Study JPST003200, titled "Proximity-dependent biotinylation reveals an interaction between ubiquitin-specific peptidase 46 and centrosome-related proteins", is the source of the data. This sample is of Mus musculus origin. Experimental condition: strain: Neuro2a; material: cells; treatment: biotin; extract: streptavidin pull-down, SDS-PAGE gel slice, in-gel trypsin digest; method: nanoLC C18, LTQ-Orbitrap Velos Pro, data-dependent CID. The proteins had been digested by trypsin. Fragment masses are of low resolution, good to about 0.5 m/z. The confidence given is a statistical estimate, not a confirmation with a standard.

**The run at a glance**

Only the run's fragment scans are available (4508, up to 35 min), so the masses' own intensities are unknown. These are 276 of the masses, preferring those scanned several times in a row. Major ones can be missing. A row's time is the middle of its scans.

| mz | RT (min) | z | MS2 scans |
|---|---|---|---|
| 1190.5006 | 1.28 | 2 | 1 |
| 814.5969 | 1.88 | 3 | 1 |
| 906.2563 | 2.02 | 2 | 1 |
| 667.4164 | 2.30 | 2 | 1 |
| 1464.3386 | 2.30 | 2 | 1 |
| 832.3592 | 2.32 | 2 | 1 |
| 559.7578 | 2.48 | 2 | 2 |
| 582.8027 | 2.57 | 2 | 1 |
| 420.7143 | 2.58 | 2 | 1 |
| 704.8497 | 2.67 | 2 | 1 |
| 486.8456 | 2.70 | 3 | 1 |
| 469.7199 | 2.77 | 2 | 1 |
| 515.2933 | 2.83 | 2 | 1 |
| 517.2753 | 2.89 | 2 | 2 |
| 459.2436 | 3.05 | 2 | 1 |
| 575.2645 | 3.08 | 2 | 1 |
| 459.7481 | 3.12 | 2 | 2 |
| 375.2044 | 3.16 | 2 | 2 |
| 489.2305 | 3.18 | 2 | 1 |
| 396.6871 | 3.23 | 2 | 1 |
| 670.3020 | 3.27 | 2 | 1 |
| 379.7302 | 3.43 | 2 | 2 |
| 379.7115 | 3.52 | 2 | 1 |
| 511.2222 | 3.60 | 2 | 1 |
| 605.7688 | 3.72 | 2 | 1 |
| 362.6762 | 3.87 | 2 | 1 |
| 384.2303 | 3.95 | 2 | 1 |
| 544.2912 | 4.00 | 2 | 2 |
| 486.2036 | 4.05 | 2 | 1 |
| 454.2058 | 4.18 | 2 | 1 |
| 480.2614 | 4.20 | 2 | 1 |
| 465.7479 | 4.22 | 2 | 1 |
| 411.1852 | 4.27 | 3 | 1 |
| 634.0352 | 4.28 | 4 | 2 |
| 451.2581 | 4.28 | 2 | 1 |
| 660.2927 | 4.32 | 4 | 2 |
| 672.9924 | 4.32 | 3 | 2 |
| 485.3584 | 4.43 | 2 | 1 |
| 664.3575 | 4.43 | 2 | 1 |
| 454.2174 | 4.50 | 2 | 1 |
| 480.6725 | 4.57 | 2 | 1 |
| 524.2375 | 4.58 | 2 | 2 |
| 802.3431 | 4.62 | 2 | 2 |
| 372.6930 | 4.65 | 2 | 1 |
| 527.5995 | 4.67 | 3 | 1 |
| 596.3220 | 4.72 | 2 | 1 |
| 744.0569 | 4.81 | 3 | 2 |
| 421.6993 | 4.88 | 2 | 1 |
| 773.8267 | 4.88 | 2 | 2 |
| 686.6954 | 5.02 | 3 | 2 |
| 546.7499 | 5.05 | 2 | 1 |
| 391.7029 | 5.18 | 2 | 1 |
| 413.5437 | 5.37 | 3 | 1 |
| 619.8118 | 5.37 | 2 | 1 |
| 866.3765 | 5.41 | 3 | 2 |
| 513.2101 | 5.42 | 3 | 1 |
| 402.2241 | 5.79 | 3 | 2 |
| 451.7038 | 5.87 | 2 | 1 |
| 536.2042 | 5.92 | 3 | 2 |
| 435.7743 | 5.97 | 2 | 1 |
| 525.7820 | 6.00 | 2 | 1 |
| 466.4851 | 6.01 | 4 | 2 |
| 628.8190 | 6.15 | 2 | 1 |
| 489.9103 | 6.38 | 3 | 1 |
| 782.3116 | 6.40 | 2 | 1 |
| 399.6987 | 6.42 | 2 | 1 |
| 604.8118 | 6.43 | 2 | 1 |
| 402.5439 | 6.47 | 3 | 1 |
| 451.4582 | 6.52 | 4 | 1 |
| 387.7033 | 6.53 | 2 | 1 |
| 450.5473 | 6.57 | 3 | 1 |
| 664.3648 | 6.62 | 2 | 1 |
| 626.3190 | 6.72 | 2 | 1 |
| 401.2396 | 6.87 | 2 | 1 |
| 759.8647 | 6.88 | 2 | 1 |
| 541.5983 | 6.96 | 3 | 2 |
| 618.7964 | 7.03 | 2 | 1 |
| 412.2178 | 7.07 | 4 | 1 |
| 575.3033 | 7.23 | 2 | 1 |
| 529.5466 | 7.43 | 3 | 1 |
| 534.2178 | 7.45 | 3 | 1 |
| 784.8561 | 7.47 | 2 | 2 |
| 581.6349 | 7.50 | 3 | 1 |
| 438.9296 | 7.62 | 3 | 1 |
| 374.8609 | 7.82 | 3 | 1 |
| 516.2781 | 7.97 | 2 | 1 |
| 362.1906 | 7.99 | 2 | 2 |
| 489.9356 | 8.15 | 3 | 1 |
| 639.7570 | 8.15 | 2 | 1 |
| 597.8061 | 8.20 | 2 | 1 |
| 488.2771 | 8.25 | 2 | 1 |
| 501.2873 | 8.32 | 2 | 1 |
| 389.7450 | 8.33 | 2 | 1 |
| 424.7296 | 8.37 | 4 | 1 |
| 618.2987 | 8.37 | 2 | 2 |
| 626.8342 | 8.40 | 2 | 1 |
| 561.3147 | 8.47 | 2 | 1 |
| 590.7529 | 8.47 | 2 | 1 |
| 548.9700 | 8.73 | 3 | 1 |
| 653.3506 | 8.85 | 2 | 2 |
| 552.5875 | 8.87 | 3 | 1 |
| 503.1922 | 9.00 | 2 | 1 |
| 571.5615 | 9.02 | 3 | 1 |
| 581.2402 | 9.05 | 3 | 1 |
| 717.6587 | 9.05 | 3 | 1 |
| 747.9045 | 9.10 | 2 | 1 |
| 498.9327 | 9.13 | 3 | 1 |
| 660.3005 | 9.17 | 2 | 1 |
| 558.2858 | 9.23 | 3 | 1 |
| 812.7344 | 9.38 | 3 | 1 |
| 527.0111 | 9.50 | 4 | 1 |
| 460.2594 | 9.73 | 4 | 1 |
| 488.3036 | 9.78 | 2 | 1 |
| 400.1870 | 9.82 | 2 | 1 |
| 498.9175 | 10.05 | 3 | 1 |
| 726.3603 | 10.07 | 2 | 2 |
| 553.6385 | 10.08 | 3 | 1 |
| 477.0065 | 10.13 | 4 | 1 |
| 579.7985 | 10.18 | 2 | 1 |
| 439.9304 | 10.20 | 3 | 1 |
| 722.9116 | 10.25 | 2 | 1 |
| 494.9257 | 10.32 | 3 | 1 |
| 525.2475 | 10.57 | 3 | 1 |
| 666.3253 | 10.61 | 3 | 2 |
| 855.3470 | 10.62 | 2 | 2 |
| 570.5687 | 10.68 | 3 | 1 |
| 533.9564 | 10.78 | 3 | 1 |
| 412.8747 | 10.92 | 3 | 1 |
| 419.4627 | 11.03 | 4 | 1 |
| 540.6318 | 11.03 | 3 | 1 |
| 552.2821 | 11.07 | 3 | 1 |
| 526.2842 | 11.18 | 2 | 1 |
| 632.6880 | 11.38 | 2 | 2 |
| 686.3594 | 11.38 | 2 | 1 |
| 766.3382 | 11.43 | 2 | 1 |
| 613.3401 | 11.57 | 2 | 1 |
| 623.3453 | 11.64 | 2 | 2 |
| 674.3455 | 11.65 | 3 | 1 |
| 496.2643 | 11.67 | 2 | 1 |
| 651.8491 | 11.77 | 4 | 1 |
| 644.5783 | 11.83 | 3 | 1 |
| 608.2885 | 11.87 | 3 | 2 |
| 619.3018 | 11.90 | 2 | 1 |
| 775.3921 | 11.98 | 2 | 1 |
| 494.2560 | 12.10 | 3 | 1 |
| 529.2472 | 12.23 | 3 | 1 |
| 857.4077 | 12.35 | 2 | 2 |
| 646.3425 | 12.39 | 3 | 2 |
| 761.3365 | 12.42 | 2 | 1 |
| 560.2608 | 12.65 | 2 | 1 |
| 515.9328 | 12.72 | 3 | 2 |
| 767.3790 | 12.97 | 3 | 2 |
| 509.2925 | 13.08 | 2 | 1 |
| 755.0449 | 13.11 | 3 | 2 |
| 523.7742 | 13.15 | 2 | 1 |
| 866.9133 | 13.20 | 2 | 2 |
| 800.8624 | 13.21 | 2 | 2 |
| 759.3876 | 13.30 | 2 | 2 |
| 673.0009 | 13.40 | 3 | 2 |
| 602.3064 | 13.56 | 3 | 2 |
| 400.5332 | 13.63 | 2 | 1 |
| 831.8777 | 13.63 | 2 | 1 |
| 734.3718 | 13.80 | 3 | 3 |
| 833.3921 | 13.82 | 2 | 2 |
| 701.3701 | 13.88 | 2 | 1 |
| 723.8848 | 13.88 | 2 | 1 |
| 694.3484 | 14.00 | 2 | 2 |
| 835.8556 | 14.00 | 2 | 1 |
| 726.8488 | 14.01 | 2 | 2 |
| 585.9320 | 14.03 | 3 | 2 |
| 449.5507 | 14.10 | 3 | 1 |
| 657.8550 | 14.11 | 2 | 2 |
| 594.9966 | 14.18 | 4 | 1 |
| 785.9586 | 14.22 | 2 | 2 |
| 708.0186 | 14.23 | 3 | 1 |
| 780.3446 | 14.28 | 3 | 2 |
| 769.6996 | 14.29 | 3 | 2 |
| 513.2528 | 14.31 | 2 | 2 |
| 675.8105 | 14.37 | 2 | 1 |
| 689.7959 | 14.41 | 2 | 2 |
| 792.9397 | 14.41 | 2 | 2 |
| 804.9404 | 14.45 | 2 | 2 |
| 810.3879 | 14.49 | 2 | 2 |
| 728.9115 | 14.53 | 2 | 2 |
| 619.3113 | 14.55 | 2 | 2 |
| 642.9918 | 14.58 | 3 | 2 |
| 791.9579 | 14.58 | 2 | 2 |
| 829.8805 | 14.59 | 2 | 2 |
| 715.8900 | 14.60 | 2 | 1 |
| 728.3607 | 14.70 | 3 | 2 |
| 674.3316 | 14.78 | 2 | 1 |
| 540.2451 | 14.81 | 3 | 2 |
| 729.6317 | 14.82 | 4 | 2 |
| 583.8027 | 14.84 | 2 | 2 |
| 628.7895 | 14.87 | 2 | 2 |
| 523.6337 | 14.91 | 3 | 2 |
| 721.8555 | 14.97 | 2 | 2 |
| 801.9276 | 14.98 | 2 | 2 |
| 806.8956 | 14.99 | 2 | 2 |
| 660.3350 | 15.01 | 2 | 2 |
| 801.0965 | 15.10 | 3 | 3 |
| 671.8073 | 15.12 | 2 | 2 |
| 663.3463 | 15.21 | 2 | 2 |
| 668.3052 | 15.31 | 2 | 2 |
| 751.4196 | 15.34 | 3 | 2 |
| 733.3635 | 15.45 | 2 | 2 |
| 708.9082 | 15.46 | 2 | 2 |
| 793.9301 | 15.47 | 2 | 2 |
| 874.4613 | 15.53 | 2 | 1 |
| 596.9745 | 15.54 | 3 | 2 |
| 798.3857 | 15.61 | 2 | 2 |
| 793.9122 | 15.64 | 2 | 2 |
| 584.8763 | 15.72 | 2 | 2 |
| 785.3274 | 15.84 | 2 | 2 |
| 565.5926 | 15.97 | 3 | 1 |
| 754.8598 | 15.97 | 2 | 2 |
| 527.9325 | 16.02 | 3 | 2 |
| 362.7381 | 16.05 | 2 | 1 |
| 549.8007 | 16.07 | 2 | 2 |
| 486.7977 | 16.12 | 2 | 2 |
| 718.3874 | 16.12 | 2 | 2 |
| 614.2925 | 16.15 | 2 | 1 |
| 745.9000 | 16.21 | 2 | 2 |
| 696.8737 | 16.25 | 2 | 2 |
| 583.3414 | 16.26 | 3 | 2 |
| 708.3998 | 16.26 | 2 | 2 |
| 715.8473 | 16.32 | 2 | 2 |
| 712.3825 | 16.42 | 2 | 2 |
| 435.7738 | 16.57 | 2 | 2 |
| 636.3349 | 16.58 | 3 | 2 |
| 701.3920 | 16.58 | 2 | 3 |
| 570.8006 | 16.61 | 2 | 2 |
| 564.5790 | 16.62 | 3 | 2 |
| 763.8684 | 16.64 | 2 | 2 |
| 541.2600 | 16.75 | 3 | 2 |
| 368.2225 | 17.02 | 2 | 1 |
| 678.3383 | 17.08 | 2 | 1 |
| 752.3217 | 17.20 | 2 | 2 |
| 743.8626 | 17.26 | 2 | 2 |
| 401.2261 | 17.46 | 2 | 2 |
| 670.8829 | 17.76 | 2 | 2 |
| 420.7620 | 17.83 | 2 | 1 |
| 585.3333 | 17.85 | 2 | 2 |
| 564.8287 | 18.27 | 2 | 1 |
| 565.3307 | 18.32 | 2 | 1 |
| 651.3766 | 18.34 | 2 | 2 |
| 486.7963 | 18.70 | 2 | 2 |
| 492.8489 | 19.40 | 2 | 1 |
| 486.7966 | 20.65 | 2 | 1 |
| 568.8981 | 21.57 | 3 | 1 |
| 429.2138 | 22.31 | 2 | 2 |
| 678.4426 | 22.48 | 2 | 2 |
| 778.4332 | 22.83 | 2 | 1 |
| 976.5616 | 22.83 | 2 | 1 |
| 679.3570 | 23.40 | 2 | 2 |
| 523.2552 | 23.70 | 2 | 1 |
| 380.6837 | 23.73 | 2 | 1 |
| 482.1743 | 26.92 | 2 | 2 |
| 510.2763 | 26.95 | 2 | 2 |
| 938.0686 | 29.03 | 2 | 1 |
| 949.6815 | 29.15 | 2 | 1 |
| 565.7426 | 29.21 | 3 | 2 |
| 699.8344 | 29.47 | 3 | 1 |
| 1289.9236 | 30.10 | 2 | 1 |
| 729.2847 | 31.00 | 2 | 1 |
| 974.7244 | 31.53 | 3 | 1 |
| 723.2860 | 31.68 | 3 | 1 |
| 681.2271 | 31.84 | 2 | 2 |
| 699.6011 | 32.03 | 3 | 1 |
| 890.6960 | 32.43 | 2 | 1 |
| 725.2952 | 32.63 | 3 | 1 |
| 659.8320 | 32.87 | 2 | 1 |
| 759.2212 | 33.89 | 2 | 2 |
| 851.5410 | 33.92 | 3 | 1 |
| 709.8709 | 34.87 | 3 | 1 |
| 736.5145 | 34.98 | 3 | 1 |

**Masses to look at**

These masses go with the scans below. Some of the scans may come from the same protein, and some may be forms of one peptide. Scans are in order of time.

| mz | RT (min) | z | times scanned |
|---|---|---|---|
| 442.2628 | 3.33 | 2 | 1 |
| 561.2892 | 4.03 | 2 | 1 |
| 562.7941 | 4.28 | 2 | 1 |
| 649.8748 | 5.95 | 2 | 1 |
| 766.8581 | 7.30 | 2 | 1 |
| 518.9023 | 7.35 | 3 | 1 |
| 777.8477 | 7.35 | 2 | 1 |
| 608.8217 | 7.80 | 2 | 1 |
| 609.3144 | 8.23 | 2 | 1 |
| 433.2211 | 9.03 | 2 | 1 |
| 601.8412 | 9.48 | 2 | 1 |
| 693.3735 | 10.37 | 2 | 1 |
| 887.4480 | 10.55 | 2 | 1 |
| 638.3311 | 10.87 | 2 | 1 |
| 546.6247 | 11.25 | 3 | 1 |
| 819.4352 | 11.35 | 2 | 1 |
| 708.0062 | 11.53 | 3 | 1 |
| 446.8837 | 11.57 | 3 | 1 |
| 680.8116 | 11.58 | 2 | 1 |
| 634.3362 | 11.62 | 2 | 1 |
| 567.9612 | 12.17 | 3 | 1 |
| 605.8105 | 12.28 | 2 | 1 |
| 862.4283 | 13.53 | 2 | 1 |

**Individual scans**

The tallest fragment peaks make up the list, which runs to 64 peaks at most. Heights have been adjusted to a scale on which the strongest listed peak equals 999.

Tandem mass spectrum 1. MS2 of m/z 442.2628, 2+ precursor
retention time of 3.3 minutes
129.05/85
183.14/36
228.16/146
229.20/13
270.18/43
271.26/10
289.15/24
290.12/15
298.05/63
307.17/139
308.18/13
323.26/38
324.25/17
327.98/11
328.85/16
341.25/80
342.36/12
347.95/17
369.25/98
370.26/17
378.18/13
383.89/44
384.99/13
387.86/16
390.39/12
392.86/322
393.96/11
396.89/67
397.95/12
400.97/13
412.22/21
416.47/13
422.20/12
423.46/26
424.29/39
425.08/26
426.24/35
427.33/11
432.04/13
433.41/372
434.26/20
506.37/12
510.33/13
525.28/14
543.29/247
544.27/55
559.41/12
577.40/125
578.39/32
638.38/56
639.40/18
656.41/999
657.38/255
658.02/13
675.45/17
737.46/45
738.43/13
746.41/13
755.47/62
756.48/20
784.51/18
Assignment: VKLVHC[+57.0215]K (prob. 95%)
From: Propionyl-CoA carboxylase alpha chain, mitochondrial (Pcca, Q91ZA3)
Peaks accounted for: 307.17 (y2); 543.29 (y4); 656.41 (y5); 392.86 (y6++); 228.16 (b2); 341.25 (b3); 577.40 (b5); 737.46 (b6); 369.25 (b6++); 129.05 (y1-H2O); 289.15 (y2-H2O); 426.24 (y3-H2O); 638.38 (y5-H2O); 323.26 (b3-H2O); 423.46 (b4-NH3); 433.41 (p-H2O++); 427.33 (y3-H2O M+1); 544.27 (y4 M+1); 578.39 (b5 M+1); 639.40 (y5-H2O M+1); 657.38 (y5 M+1); 738.43 (b6 M+1)

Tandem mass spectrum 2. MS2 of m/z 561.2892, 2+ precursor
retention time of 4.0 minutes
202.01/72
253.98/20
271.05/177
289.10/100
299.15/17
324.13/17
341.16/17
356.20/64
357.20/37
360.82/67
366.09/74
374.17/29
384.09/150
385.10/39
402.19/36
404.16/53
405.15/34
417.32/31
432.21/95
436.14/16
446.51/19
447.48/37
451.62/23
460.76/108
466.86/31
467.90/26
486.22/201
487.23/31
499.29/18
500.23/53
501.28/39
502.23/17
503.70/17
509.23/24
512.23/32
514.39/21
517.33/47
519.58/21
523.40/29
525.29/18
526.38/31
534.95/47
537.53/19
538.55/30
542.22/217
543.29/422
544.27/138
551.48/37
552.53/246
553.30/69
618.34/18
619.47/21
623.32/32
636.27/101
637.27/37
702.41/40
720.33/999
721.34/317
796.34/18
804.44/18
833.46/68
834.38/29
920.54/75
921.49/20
Assignment: SNSLPHPAGGGK (prob. 99%)
From: Dystrophia myotonica WD repeat-containing protein (Dmwd, Q08274)
Peaks accounted for: 486.22 (y6); 623.32 (y7); 720.33 (y8); 833.46 (y9); 920.54 (y10); 460.76 (y10++); 202.01 (b2); 289.10 (b3); 402.19 (b4); 636.27 (b6); 271.05 (b3-H2O); 384.09 (b4-H2O); 374.17 (a4); 552.53 (p-H2O++); 487.23 (y6 M+1); 637.27 (b6 M+1); 721.34 (y8 M+1); 834.38 (y9 M+1); 921.49 (y10 M+1)

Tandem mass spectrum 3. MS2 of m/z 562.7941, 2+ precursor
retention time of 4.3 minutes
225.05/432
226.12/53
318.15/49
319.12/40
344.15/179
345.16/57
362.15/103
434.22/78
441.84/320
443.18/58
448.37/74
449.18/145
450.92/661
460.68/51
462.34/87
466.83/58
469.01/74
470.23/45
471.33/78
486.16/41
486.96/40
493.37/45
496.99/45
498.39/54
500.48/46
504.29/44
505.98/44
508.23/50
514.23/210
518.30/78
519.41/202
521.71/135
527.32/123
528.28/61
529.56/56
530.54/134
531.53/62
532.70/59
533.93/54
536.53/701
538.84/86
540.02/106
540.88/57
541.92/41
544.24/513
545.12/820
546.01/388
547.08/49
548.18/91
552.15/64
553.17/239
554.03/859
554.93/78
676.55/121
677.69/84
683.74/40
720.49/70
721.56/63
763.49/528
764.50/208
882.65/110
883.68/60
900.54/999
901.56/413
Assignment: SHHSLTSSLR (prob. 99%)
From: Segment polarity protein dishevelled homolog DVL-3 (Dvl3, Q61062)
Peaks accounted for: 462.34 (y4); 676.55 (y6); 763.49 (y7); 900.54 (y8); 450.92 (y8++); 519.41 (y9++); 225.05 (b2); 362.15 (b3); 449.18 (b4); 344.15 (b3-H2O); 544.24 (b5-H2O); 554.03 (p-H2O++); 764.50 (y7 M+1); 901.56 (y8 M+1)

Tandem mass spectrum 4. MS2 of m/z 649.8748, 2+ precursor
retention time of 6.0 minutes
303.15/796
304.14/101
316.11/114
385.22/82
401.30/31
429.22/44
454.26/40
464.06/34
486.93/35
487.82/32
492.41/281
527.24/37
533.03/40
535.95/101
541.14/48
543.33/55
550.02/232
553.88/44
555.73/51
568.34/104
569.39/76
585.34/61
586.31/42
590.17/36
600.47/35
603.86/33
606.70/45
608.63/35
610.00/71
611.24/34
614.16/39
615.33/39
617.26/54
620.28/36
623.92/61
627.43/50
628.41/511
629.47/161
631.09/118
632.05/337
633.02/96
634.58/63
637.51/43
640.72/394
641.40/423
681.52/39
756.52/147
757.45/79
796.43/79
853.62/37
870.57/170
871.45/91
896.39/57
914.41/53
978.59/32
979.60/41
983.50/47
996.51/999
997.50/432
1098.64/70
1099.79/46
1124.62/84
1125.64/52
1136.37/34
Assignment: SIDLNKPIDKR (prob. 99%)
From: Dystrophia myotonica WD repeat-containing protein (Dmwd, Q08274)
Peaks accounted for: 303.15 (y2); 628.41 (y5); 756.52 (y6); 870.57 (y7); 983.50 (y8); 492.41 (y8++); 1098.64 (y9); 550.02 (y9++); 316.11 (b3); 429.22 (b4); 543.33 (b5); 996.51 (b9); 1124.62 (b10); 978.59 (b9-H2O); 979.60 (b9-NH3); 640.72 (p-H2O++); 629.47 (y5 M+1); 757.45 (y6 M+1); 871.45 (y7 M+1); 997.50 (b9 M+1); 1099.79 (y9 M+1); 1125.64 (b10 M+1)

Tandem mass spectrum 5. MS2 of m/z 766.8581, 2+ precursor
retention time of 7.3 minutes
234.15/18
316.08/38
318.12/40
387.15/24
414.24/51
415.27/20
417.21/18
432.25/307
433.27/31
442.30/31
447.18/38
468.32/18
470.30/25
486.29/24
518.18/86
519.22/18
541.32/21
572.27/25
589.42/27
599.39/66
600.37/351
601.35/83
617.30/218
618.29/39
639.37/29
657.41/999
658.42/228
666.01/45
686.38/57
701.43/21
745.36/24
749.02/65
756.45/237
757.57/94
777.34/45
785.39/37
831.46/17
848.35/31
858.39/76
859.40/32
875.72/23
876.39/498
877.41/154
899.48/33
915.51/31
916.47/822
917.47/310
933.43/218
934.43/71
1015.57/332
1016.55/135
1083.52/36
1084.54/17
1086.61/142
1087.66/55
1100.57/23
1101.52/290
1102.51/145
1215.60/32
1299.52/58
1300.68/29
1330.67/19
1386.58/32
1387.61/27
Assignment: MADEAVC[+57.0215]VGPAPTSK (prob. 99%)
From: Propionyl-CoA carboxylase alpha chain, mitochondrial (Pcca, Q91ZA3)
Peaks accounted for: 234.15 (y2); 432.25 (y4); 600.37 (y6); 657.41 (y7); 756.45 (y8); 916.47 (y9); 1015.57 (y10); 1086.61 (y11); 1215.60 (y12); 1330.67 (y13); 666.01 (y13++); 701.43 (y14++); 318.12 (b3); 447.18 (b4); 518.18 (b5); 617.30 (b6); 777.34 (b7); 876.39 (b8); 933.43 (b9); 1101.52 (b11); 1299.52 (b13); 1386.58 (b14); 414.24 (y4-H2O); 486.29 (y5-NH3); 639.37 (y7-H2O); 899.48 (y9-NH3); 858.39 (b8-H2O); 915.51 (b9-H2O); 1083.52 (b11-H2O); 589.42 (a6); 848.35 (a8); 433.27 (y4 M+1); 519.22 (b5 M+1); 601.35 (y6 M+1); 618.29 (b6 M+1); 658.42 (y7 M+1); 757.57 (y8 M+1); 877.41 (b8 M+1); 917.47 (y9 M+1); 934.43 (b9 M+1); 1016.55 (y10 M+1); 1084.54 (b11-H2O M+1); 1087.66 (y11 M+1); 1102.51 (b11 M+1); 1300.68 (b13 M+1); 1387.61 (b14 M+1)

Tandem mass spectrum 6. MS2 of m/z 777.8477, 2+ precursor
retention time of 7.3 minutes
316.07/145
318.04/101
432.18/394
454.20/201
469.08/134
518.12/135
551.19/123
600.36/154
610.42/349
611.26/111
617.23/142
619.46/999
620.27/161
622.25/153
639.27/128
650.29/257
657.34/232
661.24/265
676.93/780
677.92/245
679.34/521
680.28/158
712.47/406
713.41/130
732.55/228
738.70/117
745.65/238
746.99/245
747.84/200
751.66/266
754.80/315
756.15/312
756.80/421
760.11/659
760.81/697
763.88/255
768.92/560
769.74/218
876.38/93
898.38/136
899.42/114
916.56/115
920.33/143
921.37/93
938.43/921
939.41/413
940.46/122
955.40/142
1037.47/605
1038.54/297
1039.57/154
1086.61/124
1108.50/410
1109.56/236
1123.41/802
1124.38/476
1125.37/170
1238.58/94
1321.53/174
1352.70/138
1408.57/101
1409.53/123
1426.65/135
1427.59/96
Compared with scan 5, the neutral mass is about 21.98 Da heavier. Shared peaks include scan 5's b3, y4, y6, y7, y8, y9 and y11. Moved by the same mass: scan 5's b4 to 469.08, b6 to 639.27, b8 to 898.38, b9 to 955.40, b11 to 1123.41.
Assignment: MADEAVC[+57.0215]VGPAPTSK with a sodium ion in place of a proton (+21.982 Da); the site is not settled (prob. 90%)
From: Propionyl-CoA carboxylase alpha chain, mitochondrial (Pcca, Q91ZA3)
Peaks accounted for: 432.18 (y4); 600.36 (y6); 657.34 (y7); 756.15 (y8); 916.56 (y9); 1086.61 (y11); 619.46 (y12++); 1352.70 (y13); 676.93 (y13++); 712.47 (y14++); 318.04 (b3); 469.08 (b4); 639.27 (b6); 898.38 (b8); 955.40 (b9); 1123.41 (b11); 1321.53 (b13); 1408.57 (b14); 768.92 (p-H2O++); 1124.38 (b11 M+1)

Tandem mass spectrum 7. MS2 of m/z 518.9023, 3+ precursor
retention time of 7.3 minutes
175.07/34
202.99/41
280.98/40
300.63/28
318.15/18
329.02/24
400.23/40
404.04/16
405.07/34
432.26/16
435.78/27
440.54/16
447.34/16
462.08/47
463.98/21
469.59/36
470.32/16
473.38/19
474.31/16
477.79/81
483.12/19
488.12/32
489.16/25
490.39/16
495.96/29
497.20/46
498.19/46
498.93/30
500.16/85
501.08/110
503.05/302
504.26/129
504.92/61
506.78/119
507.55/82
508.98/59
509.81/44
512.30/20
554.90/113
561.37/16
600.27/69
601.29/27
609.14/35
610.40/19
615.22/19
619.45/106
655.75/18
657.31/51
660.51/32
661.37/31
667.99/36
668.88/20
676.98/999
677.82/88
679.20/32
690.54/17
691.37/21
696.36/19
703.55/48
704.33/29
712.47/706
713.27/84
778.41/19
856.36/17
Assignment: unidentified

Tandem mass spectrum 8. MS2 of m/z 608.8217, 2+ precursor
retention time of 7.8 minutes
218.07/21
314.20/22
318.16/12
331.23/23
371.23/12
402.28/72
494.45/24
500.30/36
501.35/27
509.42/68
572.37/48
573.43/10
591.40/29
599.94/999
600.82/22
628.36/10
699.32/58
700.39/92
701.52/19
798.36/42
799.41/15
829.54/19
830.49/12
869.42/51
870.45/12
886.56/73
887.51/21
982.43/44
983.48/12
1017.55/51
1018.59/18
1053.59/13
Assignment: QAMGEQAVALAK (prob. 99%)
From: Propionyl-CoA carboxylase alpha chain, mitochondrial (Pcca, Q91ZA3)
Peaks accounted for: 218.07 (y2); 402.28 (y4); 501.35 (y5); 572.37 (y6); 700.39 (y7); 1017.55 (y10); 509.42 (y10++); 699.32 (b7-NH3); 798.36 (b8-NH3); 982.43 (b10-NH3); 599.94 (p-H2O++); 573.43 (y6 M+1); 701.52 (y7 M+1); 799.41 (b8-NH3 M+1); 983.48 (b10-NH3 M+1); 1018.59 (y10 M+1)

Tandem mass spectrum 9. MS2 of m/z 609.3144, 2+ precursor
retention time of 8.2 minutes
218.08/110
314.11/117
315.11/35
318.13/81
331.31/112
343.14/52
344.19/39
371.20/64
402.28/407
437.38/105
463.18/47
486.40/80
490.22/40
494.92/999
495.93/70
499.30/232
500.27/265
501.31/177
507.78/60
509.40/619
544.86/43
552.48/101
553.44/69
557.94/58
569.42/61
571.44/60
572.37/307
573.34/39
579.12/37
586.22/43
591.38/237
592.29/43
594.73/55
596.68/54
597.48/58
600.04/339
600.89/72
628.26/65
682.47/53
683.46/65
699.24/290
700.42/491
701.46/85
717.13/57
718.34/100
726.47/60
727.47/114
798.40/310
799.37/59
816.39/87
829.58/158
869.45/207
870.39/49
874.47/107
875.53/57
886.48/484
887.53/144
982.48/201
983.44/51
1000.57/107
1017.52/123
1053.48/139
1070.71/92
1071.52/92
Against scan 8, the neutral mass is about 0.99 Da heavier. Recurring here: scan 8's y2, y4, y5, y6, y7, y10 and y10++.
Assignment: Q[+0.9840]AMGEQAVALAK (prob. 99%)
From: Propionyl-CoA carboxylase alpha chain, mitochondrial (Pcca, Q91ZA3)
Peaks accounted for: 218.08 (y2); 331.31 (y3); 402.28 (y4); 501.31 (y5); 572.37 (y6); 700.42 (y7); 829.58 (y8); 886.48 (y9); 1017.52 (y10); 509.40 (y10++); 544.86 (y11++); 816.39 (b8); 1000.57 (b10); 1071.52 (b11); 682.47 (y7-H2O); 683.46 (y7-NH3); 314.11 (b3-H2O); 371.20 (b4-H2O); 628.26 (b6-H2O); 699.24 (b7-H2O); 798.40 (b8-H2O); 982.48 (b10-H2O); 1053.48 (b11-H2O); 490.22 (a5); 500.27 (b5-H2O or y10-H2O++); 869.45 (y9-NH3 or b9-H2O); 600.04 (p-H2O++); 573.34 (y6 M+1); 701.46 (y7 M+1); 887.53 (y9 M+1)

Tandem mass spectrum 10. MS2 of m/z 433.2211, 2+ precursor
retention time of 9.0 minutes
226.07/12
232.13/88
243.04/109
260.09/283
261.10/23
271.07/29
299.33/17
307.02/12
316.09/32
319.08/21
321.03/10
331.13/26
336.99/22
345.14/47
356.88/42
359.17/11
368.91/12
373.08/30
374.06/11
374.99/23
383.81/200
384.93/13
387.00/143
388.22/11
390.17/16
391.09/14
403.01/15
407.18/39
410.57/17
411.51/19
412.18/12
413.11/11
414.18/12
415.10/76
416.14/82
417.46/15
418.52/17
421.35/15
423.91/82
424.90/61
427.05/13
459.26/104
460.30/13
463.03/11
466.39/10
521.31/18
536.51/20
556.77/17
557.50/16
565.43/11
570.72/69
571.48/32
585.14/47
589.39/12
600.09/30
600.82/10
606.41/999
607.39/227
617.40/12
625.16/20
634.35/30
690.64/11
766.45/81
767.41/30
Assignment: VC[+57.0215]FNLGR (prob. 98%)
From: Dystrophia myotonica WD repeat-containing protein (Dmwd, Q08274)
Peaks accounted for: 345.14 (y3); 459.26 (y4); 606.41 (y5); 766.45 (y6); 383.81 (y6++); 260.09 (b2); 407.18 (b3); 634.35 (b5); 243.04 (b2-NH3); 232.13 (y2 or a2); 460.30 (y4 M+1); 607.39 (y5 M+1); 767.41 (y6 M+1)

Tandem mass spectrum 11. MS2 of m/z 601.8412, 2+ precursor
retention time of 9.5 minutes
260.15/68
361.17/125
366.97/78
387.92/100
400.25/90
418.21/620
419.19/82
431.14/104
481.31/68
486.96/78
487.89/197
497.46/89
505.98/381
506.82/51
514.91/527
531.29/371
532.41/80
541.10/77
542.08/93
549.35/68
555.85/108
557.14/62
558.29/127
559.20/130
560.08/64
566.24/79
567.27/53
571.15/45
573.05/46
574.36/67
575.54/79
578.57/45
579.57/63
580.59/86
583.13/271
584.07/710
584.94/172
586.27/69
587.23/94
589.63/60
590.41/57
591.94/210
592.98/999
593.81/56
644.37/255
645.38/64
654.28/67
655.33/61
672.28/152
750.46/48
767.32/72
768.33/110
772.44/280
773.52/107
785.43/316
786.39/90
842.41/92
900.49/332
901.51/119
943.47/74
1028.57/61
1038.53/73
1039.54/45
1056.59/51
Assignment: SSQQQLLGTLK (prob. 99%)
From: Propionyl-CoA carboxylase alpha chain, mitochondrial (Pcca, Q91ZA3)
Peaks accounted for: 260.15 (y2); 361.17 (y3); 418.21 (y4); 531.29 (y5); 644.37 (y6); 772.44 (y7); 900.49 (y8); 514.91 (y9++); 558.29 (y10++); 431.14 (b4); 559.20 (b5); 672.28 (b6); 785.43 (b7); 842.41 (b8); 943.47 (b9); 1056.59 (b10); 400.25 (y4-H2O); 505.98 (y9-H2O++); 541.10 (b5-H2O); 542.08 (b5-NH3); 654.28 (b6-H2O); 767.32 (b7-H2O); 768.33 (b7-NH3); 1038.53 (b10-H2O); 592.98 (p-H2O++); 419.19 (y4 M+1); 532.41 (y5 M+1); 560.08 (b5 M+1); 645.38 (y6 M+1); 773.52 (y7 M+1); 786.39 (b7 M+1); 901.51 (y8 M+1)

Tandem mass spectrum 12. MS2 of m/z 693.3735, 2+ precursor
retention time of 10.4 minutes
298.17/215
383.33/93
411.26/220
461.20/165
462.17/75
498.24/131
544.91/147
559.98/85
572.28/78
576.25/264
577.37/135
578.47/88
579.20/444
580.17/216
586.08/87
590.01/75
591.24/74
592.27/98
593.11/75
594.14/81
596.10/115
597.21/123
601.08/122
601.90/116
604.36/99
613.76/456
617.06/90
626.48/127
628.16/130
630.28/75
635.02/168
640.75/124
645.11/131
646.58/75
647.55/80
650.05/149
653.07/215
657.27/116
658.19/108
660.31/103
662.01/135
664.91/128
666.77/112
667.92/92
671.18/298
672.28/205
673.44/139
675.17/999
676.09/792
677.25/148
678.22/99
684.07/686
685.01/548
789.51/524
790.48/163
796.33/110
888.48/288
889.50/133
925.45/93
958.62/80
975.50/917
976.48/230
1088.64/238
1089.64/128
Assignment: SPLLSVNVDGTQR (prob. 99%)
From: Propionyl-CoA carboxylase alpha chain, mitochondrial (Pcca, Q91ZA3)
Peaks accounted for: 461.20 (y4); 576.25 (y5); 675.17 (y6); 789.51 (y7); 888.48 (y8); 975.50 (y9); 1088.64 (y10); 544.91 (y10++); 650.05 (y12++); 298.17 (b3); 411.26 (b4); 498.24 (b5); 925.45 (b9); 383.33 (a4); 684.07 (p-H2O++); 577.37 (y5 M+1); 790.48 (y7 M+1); 889.50 (y8 M+1); 976.48 (y9 M+1); 1089.64 (y10 M+1)

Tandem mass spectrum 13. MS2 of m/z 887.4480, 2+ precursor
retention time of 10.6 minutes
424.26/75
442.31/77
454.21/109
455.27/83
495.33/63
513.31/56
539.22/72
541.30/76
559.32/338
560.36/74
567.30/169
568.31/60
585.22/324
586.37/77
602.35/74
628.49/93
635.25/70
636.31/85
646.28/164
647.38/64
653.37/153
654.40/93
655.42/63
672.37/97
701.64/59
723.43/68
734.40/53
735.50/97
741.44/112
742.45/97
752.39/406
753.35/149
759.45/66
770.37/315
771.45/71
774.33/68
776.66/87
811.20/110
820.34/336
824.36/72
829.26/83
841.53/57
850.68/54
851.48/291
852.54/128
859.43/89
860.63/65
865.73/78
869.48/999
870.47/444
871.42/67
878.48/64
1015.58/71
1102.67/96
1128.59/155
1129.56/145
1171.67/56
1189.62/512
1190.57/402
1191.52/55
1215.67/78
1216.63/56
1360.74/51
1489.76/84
Assignment: SVVEGISSQPGSSPSGTVV (prob. 90%)
From: Dystrophia myotonica WD repeat-containing protein (Dmwd, Q08274)
Peaks accounted for: 559.32 (y6); 646.28 (y7); 1015.58 (y11); 1102.67 (y12); 1189.62 (y13); 585.22 (b6); 672.37 (b7); 759.45 (b8); 1128.59 (b12); 1215.67 (b13); 541.30 (y6-H2O); 1171.67 (y13-H2O); 454.21 (b5-H2O); 567.30 (b6-H2O); 741.44 (b8-H2O); 869.48 (b9-H2O); 859.43 (a9); 878.48 (p-H2O++); 560.36 (y6 M+1); 586.37 (b6 M+1); 647.38 (y7 M+1); 870.47 (b9-H2O M+1); 1190.57 (y13 M+1); 1216.63 (b13 M+1)

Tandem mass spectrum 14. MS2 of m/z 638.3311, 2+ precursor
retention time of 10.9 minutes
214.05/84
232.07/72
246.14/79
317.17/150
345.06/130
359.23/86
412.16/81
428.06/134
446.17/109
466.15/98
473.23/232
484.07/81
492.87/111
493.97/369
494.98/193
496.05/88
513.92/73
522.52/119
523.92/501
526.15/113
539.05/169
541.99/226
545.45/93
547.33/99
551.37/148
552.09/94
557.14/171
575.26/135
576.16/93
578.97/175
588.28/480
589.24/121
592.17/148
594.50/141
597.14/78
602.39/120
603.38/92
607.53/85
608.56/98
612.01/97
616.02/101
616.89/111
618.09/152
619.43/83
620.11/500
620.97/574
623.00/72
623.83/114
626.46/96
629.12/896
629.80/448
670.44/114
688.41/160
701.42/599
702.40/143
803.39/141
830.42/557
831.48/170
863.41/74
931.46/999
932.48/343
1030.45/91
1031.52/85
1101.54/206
Assignment: SSGLTELDNIAR (prob. 99%)
From: Uncharacterized protein (8030474K03Rik, Q8BZY1)
Peaks accounted for: 246.14 (y2); 359.23 (y3); 473.23 (y4); 588.28 (y5); 701.42 (y6); 830.42 (y7); 931.46 (y8); 551.37 (y10++); 232.07 (b3); 345.06 (b4); 446.17 (b5); 575.26 (b6); 688.41 (b7); 803.39 (b8); 1030.45 (b10); 513.92 (y9-H2O++); 214.05 (b3-H2O); 557.14 (b6-H2O); 317.17 (a4); 1101.54 (y10 or b11); 629.12 (p-H2O++); 589.24 (y5 M+1); 702.40 (y6 M+1); 831.48 (y7 M+1); 932.48 (y8 M+1)

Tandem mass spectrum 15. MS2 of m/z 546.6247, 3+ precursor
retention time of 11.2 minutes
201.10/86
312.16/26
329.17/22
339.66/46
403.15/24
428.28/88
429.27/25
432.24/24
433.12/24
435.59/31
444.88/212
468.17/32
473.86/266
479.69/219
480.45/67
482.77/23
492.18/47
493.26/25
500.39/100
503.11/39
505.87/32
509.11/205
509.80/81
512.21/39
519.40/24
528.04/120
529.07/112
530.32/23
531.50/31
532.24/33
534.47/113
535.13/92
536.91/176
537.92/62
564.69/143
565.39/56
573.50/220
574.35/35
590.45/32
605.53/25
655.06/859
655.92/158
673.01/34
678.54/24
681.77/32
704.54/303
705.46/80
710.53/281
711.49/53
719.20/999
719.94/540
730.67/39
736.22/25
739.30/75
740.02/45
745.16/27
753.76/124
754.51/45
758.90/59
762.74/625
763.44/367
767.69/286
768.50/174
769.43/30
Assignment: LSQYQ[+0.9840]EPIHLPGVR (prob. 65%) / LSQ[+0.9840]YQEPIHLPGVR (prob. 30%)
Too few site-determining ions to place the modification firmly.
From: Propionyl-CoA carboxylase alpha chain, mitochondrial (Pcca, Q91ZA3)
Peaks accounted for (first sequence): 428.28 (y4); 678.54 (y6); 444.88 (y8++); 719.20 (y12++); 762.74 (y13++); 201.10 (b2); 329.17 (b3); 492.18 (b4); 500.39 (y9-H2O++); 710.53 (y12-H2O++); 509.11 (y13+++ or y9++); 429.27 (y4 M+1)

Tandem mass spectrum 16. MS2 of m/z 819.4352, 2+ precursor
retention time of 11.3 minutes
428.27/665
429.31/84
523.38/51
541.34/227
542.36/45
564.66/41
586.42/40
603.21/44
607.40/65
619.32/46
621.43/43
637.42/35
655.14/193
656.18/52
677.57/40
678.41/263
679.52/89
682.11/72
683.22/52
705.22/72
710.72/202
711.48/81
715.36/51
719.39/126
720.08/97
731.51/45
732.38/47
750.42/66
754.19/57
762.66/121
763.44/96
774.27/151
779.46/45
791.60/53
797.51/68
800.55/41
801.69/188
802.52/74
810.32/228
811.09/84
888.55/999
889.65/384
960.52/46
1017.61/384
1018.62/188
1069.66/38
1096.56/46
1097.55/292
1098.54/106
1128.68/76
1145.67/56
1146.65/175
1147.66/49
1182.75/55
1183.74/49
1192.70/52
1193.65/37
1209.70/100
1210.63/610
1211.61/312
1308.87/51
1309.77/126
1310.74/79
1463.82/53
Assignment: LSQYQ[+0.9840]EPIHLPGVR (prob. 85%) / LSQ[+0.9840]YQEPIHLPGVR (prob. 10%)
Too few site-determining ions to place the modification firmly.
From: Propionyl-CoA carboxylase alpha chain, mitochondrial (Pcca, Q91ZA3)
Peaks accounted for (first sequence): 428.27 (y4); 541.34 (y5); 678.41 (y6); 791.60 (y7); 888.55 (y8); 1017.61 (y9); 1146.65 (y10); 1309.77 (y11); 719.39 (y12++); 621.43 (b5); 750.42 (b6); 960.52 (b8); 1097.55 (b9); 1210.63 (b10); 1463.82 (b13); 523.38 (y5-H2O); 1128.68 (y10-H2O); 603.21 (b5-H2O); 732.38 (b6-H2O); 1192.70 (b10-H2O); 810.32 (p-H2O++); 429.31 (y4 M+1); 542.36 (y5 M+1); 679.52 (y6 M+1); 889.65 (y8 M+1); 1018.62 (y9 M+1); 1098.54 (b9 M+1); 1147.66 (y10 M+1); 1211.61 (b10 M+1); 1310.74 (y11 M+1)

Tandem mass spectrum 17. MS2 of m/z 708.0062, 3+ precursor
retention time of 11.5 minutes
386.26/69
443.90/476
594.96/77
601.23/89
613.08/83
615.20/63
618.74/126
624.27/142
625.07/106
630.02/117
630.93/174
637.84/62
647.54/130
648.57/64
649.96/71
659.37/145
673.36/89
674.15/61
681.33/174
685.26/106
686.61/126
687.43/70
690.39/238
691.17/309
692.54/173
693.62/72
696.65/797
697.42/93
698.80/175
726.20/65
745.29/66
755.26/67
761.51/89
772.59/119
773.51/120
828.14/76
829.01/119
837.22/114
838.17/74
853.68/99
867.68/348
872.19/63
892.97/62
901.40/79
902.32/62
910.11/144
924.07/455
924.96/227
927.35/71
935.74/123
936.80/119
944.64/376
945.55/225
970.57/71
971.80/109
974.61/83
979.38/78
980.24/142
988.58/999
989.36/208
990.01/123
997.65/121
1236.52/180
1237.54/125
Assignment: FSSQEAASSFGDDRLLIEK + a sodium ion in place of a proton (+21.982 Da) (site open) (prob. 90%)
From: Propionyl-CoA carboxylase alpha chain, mitochondrial (Pcca, Q91ZA3)
Peaks accounted for: 386.26 (y6++); 443.90 (y7++); 690.39 (y12++); 761.51 (y14++); 837.22 (y15++); 944.64 (y17++); 601.23 (b5); 1236.52 (b12); 618.74 (b12++); 867.68 (b16++); 924.07 (b17++); 637.84 (y11-H2O++); 745.29 (b14-H2O++); 1237.54 (b12 M+1)

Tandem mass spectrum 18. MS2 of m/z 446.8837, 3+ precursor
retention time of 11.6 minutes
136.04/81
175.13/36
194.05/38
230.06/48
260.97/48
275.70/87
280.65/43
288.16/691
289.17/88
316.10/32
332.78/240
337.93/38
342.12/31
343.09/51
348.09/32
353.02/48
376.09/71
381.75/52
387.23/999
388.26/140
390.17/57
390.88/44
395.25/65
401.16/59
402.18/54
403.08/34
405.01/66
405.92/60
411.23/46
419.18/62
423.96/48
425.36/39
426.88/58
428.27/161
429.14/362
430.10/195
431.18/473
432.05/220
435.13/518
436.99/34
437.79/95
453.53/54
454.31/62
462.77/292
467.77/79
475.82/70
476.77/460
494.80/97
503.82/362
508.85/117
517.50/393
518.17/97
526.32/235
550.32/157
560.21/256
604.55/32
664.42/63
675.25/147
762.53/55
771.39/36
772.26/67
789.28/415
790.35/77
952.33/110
Assignment: MEDALDNYVIR (prob. 99%)
From: Propionyl-CoA carboxylase alpha chain, mitochondrial (Pcca, Q91ZA3)
Peaks accounted for: 175.13 (y1); 288.16 (y2); 387.23 (y3); 550.32 (y4); 275.70 (y4++); 664.42 (y5); 332.78 (y5++); 390.17 (y6++); 260.97 (b2); 376.09 (b3); 560.21 (b5); 280.65 (b5++); 675.25 (b6); 789.28 (b7); 395.25 (b7++); 952.33 (b8); 476.77 (b8++); 526.32 (b9++); 437.79 (y7-H2O++); 429.14 (b4-H2O); 772.26 (b7-NH3); 517.50 (b9-H2O++); 348.09 (a3); 419.18 (a4); 136.04 (imm. Y); 388.26 (y3 M+1); 790.35 (b7 M+1)

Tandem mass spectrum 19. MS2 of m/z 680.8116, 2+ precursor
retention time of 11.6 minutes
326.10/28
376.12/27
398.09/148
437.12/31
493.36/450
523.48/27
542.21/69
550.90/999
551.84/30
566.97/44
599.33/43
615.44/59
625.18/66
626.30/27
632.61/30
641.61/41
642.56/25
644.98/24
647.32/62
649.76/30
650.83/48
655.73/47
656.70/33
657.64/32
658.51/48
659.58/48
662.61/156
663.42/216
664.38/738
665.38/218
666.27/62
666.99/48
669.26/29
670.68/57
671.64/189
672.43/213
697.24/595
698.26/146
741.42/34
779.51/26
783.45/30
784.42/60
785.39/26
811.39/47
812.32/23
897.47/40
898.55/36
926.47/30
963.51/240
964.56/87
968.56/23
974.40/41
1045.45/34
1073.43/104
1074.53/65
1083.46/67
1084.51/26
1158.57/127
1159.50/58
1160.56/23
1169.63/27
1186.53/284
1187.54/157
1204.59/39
Compared with scan 18, the neutral mass is about 21.98 Da heavier. The peaks in common include that scan's y5. Moved by the same mass: scan 18's b3 to 398.09, b6 to 697.24, b7 to 811.39, b8 to 974.40.
Assignment: MEDALDNYVIR plus a sodium ion in place of a proton (+21.982 Da), site not determined (prob. 90%)
From: Propionyl-CoA carboxylase alpha chain, mitochondrial (Pcca, Q91ZA3)
Peaks accounted for: 664.38 (y5); 779.51 (y6); 963.51 (y8); 398.09 (b3); 697.24 (b6); 811.39 (b7); 974.40 (b8); 1073.43 (b9); 1186.53 (b10); 647.32 (y5-NH3); 669.26 (a6); 1045.45 (a9); 1158.57 (a10); 671.64 (p-H2O++); 665.38 (y5 M+1); 698.26 (b6 M+1); 812.32 (b7 M+1); 964.56 (y8 M+1); 1074.53 (b9 M+1); 1187.54 (b10 M+1)

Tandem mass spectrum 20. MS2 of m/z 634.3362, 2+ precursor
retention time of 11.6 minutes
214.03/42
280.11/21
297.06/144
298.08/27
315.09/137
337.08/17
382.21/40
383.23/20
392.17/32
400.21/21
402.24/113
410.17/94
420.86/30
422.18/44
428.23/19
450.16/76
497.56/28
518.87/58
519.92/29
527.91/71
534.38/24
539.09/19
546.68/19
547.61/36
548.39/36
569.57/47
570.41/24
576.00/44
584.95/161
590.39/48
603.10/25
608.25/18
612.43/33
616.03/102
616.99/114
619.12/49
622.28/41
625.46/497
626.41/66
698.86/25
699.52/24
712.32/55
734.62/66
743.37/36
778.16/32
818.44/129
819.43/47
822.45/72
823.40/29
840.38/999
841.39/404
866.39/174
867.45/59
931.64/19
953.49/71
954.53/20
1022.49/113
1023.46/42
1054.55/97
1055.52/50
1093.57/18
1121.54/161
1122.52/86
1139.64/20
Assignment: VNTIPGFDGVVK + a sodium ion in place of a proton (+21.982 Da) (site open) (prob. 90%)
From: Propionyl-CoA carboxylase alpha chain, mitochondrial (Pcca, Q91ZA3)
Peaks accounted for: 402.24 (y4); 743.37 (y7); 840.38 (y8); 420.86 (y8++); 953.49 (y9); 1054.55 (y10); 527.91 (y10++); 584.95 (y11++); 214.03 (b2); 315.09 (b3); 428.23 (b4); 866.39 (b8); 1022.49 (b10); 1121.54 (b11); 822.45 (y8-H2O); 297.06 (b3-H2O); 410.17 (b4-H2O); 712.32 (b7-NH3); 400.21 (a4); 625.46 (p-H2O++); 841.39 (y8 M+1); 867.45 (b8 M+1); 954.53 (y9 M+1); 1023.46 (b10 M+1); 1055.52 (y10 M+1); 1122.52 (b11 M+1)

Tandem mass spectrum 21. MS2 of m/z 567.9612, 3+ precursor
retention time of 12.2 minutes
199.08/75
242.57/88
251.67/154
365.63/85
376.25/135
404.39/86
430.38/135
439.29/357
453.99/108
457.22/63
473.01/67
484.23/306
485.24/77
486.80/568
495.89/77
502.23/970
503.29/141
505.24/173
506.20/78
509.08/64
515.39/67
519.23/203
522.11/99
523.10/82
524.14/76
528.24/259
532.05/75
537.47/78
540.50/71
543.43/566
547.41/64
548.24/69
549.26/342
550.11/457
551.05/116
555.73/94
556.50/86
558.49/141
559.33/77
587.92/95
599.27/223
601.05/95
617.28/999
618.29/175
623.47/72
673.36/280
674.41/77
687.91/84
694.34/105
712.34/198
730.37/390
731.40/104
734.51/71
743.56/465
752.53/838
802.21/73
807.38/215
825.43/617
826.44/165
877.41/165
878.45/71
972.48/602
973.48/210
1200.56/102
Assignment: VVEEAPSIFLDPETR (prob. 99%)
From: Propionyl-CoA carboxylase alpha chain, mitochondrial (Pcca, Q91ZA3)
Peaks accounted for: 502.23 (y4); 251.67 (y4++); 617.28 (y5); 730.37 (y6); 365.63 (y6++); 877.41 (y7); 439.29 (y7++); 495.89 (y8++); 587.92 (y10++); 623.47 (y11++); 687.91 (y12++); 752.53 (y13++); 802.21 (y14++); 199.08 (b2); 457.22 (b4); 528.24 (b5); 712.34 (b7); 825.43 (b8); 972.48 (b9); 486.80 (b9++); 543.43 (b10++); 1200.56 (b11); 601.05 (b11++); 484.23 (y4-H2O); 599.27 (y5-H2O); 430.38 (y7-H2O++); 694.34 (b7-H2O); 807.38 (b8-H2O); 404.39 (b8-H2O++); 503.29 (y4 M+1); 618.29 (y5 M+1); 731.40 (y6 M+1); 826.44 (b8 M+1); 878.45 (y7 M+1); 973.48 (b9 M+1)

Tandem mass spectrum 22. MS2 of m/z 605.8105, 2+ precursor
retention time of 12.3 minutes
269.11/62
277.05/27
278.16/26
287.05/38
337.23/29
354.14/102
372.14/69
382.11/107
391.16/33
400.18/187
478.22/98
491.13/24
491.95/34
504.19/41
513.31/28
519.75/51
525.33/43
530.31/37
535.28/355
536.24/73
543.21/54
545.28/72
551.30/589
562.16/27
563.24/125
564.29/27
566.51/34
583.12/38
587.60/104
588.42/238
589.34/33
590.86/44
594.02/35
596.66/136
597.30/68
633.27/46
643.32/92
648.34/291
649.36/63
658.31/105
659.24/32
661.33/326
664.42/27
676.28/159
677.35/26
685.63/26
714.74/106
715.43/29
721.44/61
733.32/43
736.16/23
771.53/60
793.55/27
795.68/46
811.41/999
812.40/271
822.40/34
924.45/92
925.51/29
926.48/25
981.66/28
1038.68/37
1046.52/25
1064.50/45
Assignment: GDGGIYIGSIMK (prob. 99%)
From: Segment polarity protein dishevelled homolog DVL-3 (Dvl3, Q61062) (or a close relative)
Peaks accounted for: 278.16 (y2); 391.16 (y3); 478.22 (y4); 535.28 (y5); 648.34 (y6); 811.41 (y7); 924.45 (y8); 981.66 (y9); 1038.68 (y10); 519.75 (y10++); 287.05 (b4); 400.18 (b5); 563.24 (b6); 676.28 (b7); 733.32 (b8); 1064.50 (b11); 269.11 (b4-H2O); 382.11 (b5-H2O); 545.28 (b6-H2O); 658.31 (b7-H2O); 1046.52 (b11-H2O); 372.14 (a5); 596.66 (p-H2O++); 536.24 (y5 M+1); 564.29 (b6 M+1); 649.36 (y6 M+1); 659.24 (b7-H2O M+1); 677.35 (b7 M+1); 812.40 (y7 M+1); 925.51 (y8 M+1)

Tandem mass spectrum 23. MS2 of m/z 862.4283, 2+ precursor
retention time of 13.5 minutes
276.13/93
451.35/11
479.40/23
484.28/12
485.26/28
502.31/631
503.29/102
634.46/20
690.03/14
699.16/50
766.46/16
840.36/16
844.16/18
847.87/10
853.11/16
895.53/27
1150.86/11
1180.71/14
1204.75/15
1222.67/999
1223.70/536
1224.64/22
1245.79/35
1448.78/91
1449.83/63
Assignment: VVEEAPSIFLDPETR, carrying a sodium ion in place of a proton (+21.982 Da) at an undetermined site (prob. 40%)
From: Propionyl-CoA carboxylase alpha chain, mitochondrial (Pcca, Q91ZA3), if the peptide is right
Peaks accounted for: 276.13 (y2); 502.31 (y4); 1245.79 (y11); 699.16 (y12++); 479.40 (b4); 1222.67 (b11); 1448.78 (b13); 485.26 (y4-NH3); 1204.75 (b11-H2O); 503.29 (y4 M+1); 1223.70 (b11 M+1); 1449.83 (b13 M+1)

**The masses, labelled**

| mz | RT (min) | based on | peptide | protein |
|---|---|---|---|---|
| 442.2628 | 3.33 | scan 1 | VKLVHC[+57.0215]K | Pcca |
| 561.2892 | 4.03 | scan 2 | SNSLPHPAGGGK | Dmwd |
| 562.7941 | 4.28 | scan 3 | SHHSLTSSLR | Dvl3 |
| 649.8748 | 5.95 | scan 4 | SIDLNKPIDKR | Dmwd |
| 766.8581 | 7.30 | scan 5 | MADEAVC[+57.0215]VGPAPTSK | Pcca |
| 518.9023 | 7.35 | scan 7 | unassigned | - |
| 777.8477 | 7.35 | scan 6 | MADEAVC[+57.0215]VGPAPTSK with a sodium ion in place of a proton (+21.982 Da); the site is not settled | Pcca |
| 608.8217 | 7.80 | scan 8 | QAMGEQAVALAK | Pcca |
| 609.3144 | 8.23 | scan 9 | Q[+0.9840]AMGEQAVALAK | Pcca |
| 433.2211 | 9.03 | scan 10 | VC[+57.0215]FNLGR | Dmwd |
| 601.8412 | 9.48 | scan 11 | SSQQQLLGTLK | Pcca |
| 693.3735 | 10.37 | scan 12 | SPLLSVNVDGTQR | Pcca |
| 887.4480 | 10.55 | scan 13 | SVVEGISSQPGSSPSGTVV | Dmwd |
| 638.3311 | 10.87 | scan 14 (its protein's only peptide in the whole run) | SSGLTELDNIAR | Uncharacterized protein (Q8BZY1) (rests on one peptide) |
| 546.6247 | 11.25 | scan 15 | LSQYQ[+0.9840]EPIHLPGVR (site uncertain) | Pcca |
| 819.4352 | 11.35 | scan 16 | LSQYQ[+0.9840]EPIHLPGVR (site uncertain) | Pcca |
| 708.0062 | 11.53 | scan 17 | FSSQEAASSFGDDRLLIEK + a sodium ion in place of a proton (+21.982 Da) (site open) | Pcca |
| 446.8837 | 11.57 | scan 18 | MEDALDNYVIR | Pcca |
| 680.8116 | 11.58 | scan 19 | MEDALDNYVIR plus a sodium ion in place of a proton (+21.982 Da), site not determined | Pcca |
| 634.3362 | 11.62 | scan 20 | VNTIPGFDGVVK, carrying a sodium ion in place of a proton (+21.982 Da) at an undetermined site | Pcca |
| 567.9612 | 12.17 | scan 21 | VVEEAPSIFLDPETR | Pcca |
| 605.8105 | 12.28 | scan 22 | GDGGIYIGSIMK | Dvl3 (or a close relative) |
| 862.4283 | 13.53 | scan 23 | VVEEAPSIFLDPETR with a sodium ion in place of a proton (+21.982 Da) (unlocalised) (only a guess) | Pcca, if the peptide is right |

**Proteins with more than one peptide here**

- Scans 1, 5, 6, 8, 9, 11, 12, 15, 16, 17, 18, 19, 20 and 21: 10 peptides of Propionyl-CoA carboxylase alpha chain, mitochondrial (Pcca, Q91ZA3). These scans cover residues 21-31, 101-115, 185-196, 240-258, 295-321, 413-426, 462-472, 596-608 and 703-709 of its 724 residues. Scan 23 may belong here too.
- Scans 2, 4, 10 and 13: 4 peptides of Dystrophia myotonica WD repeat-containing protein (Dmwd, Q08274). These scans cover residues 123-129, 145-155, 485-496 and 647-665 of its 665 residues.
- Scans 3 and 22: 2 peptides of Segment polarity protein dishevelled homolog DVL-3 (Dvl3, Q61062). These scans cover residues 272-283 and 636-645 of its 716 residues. 1 of the peptides could also come from a close relative.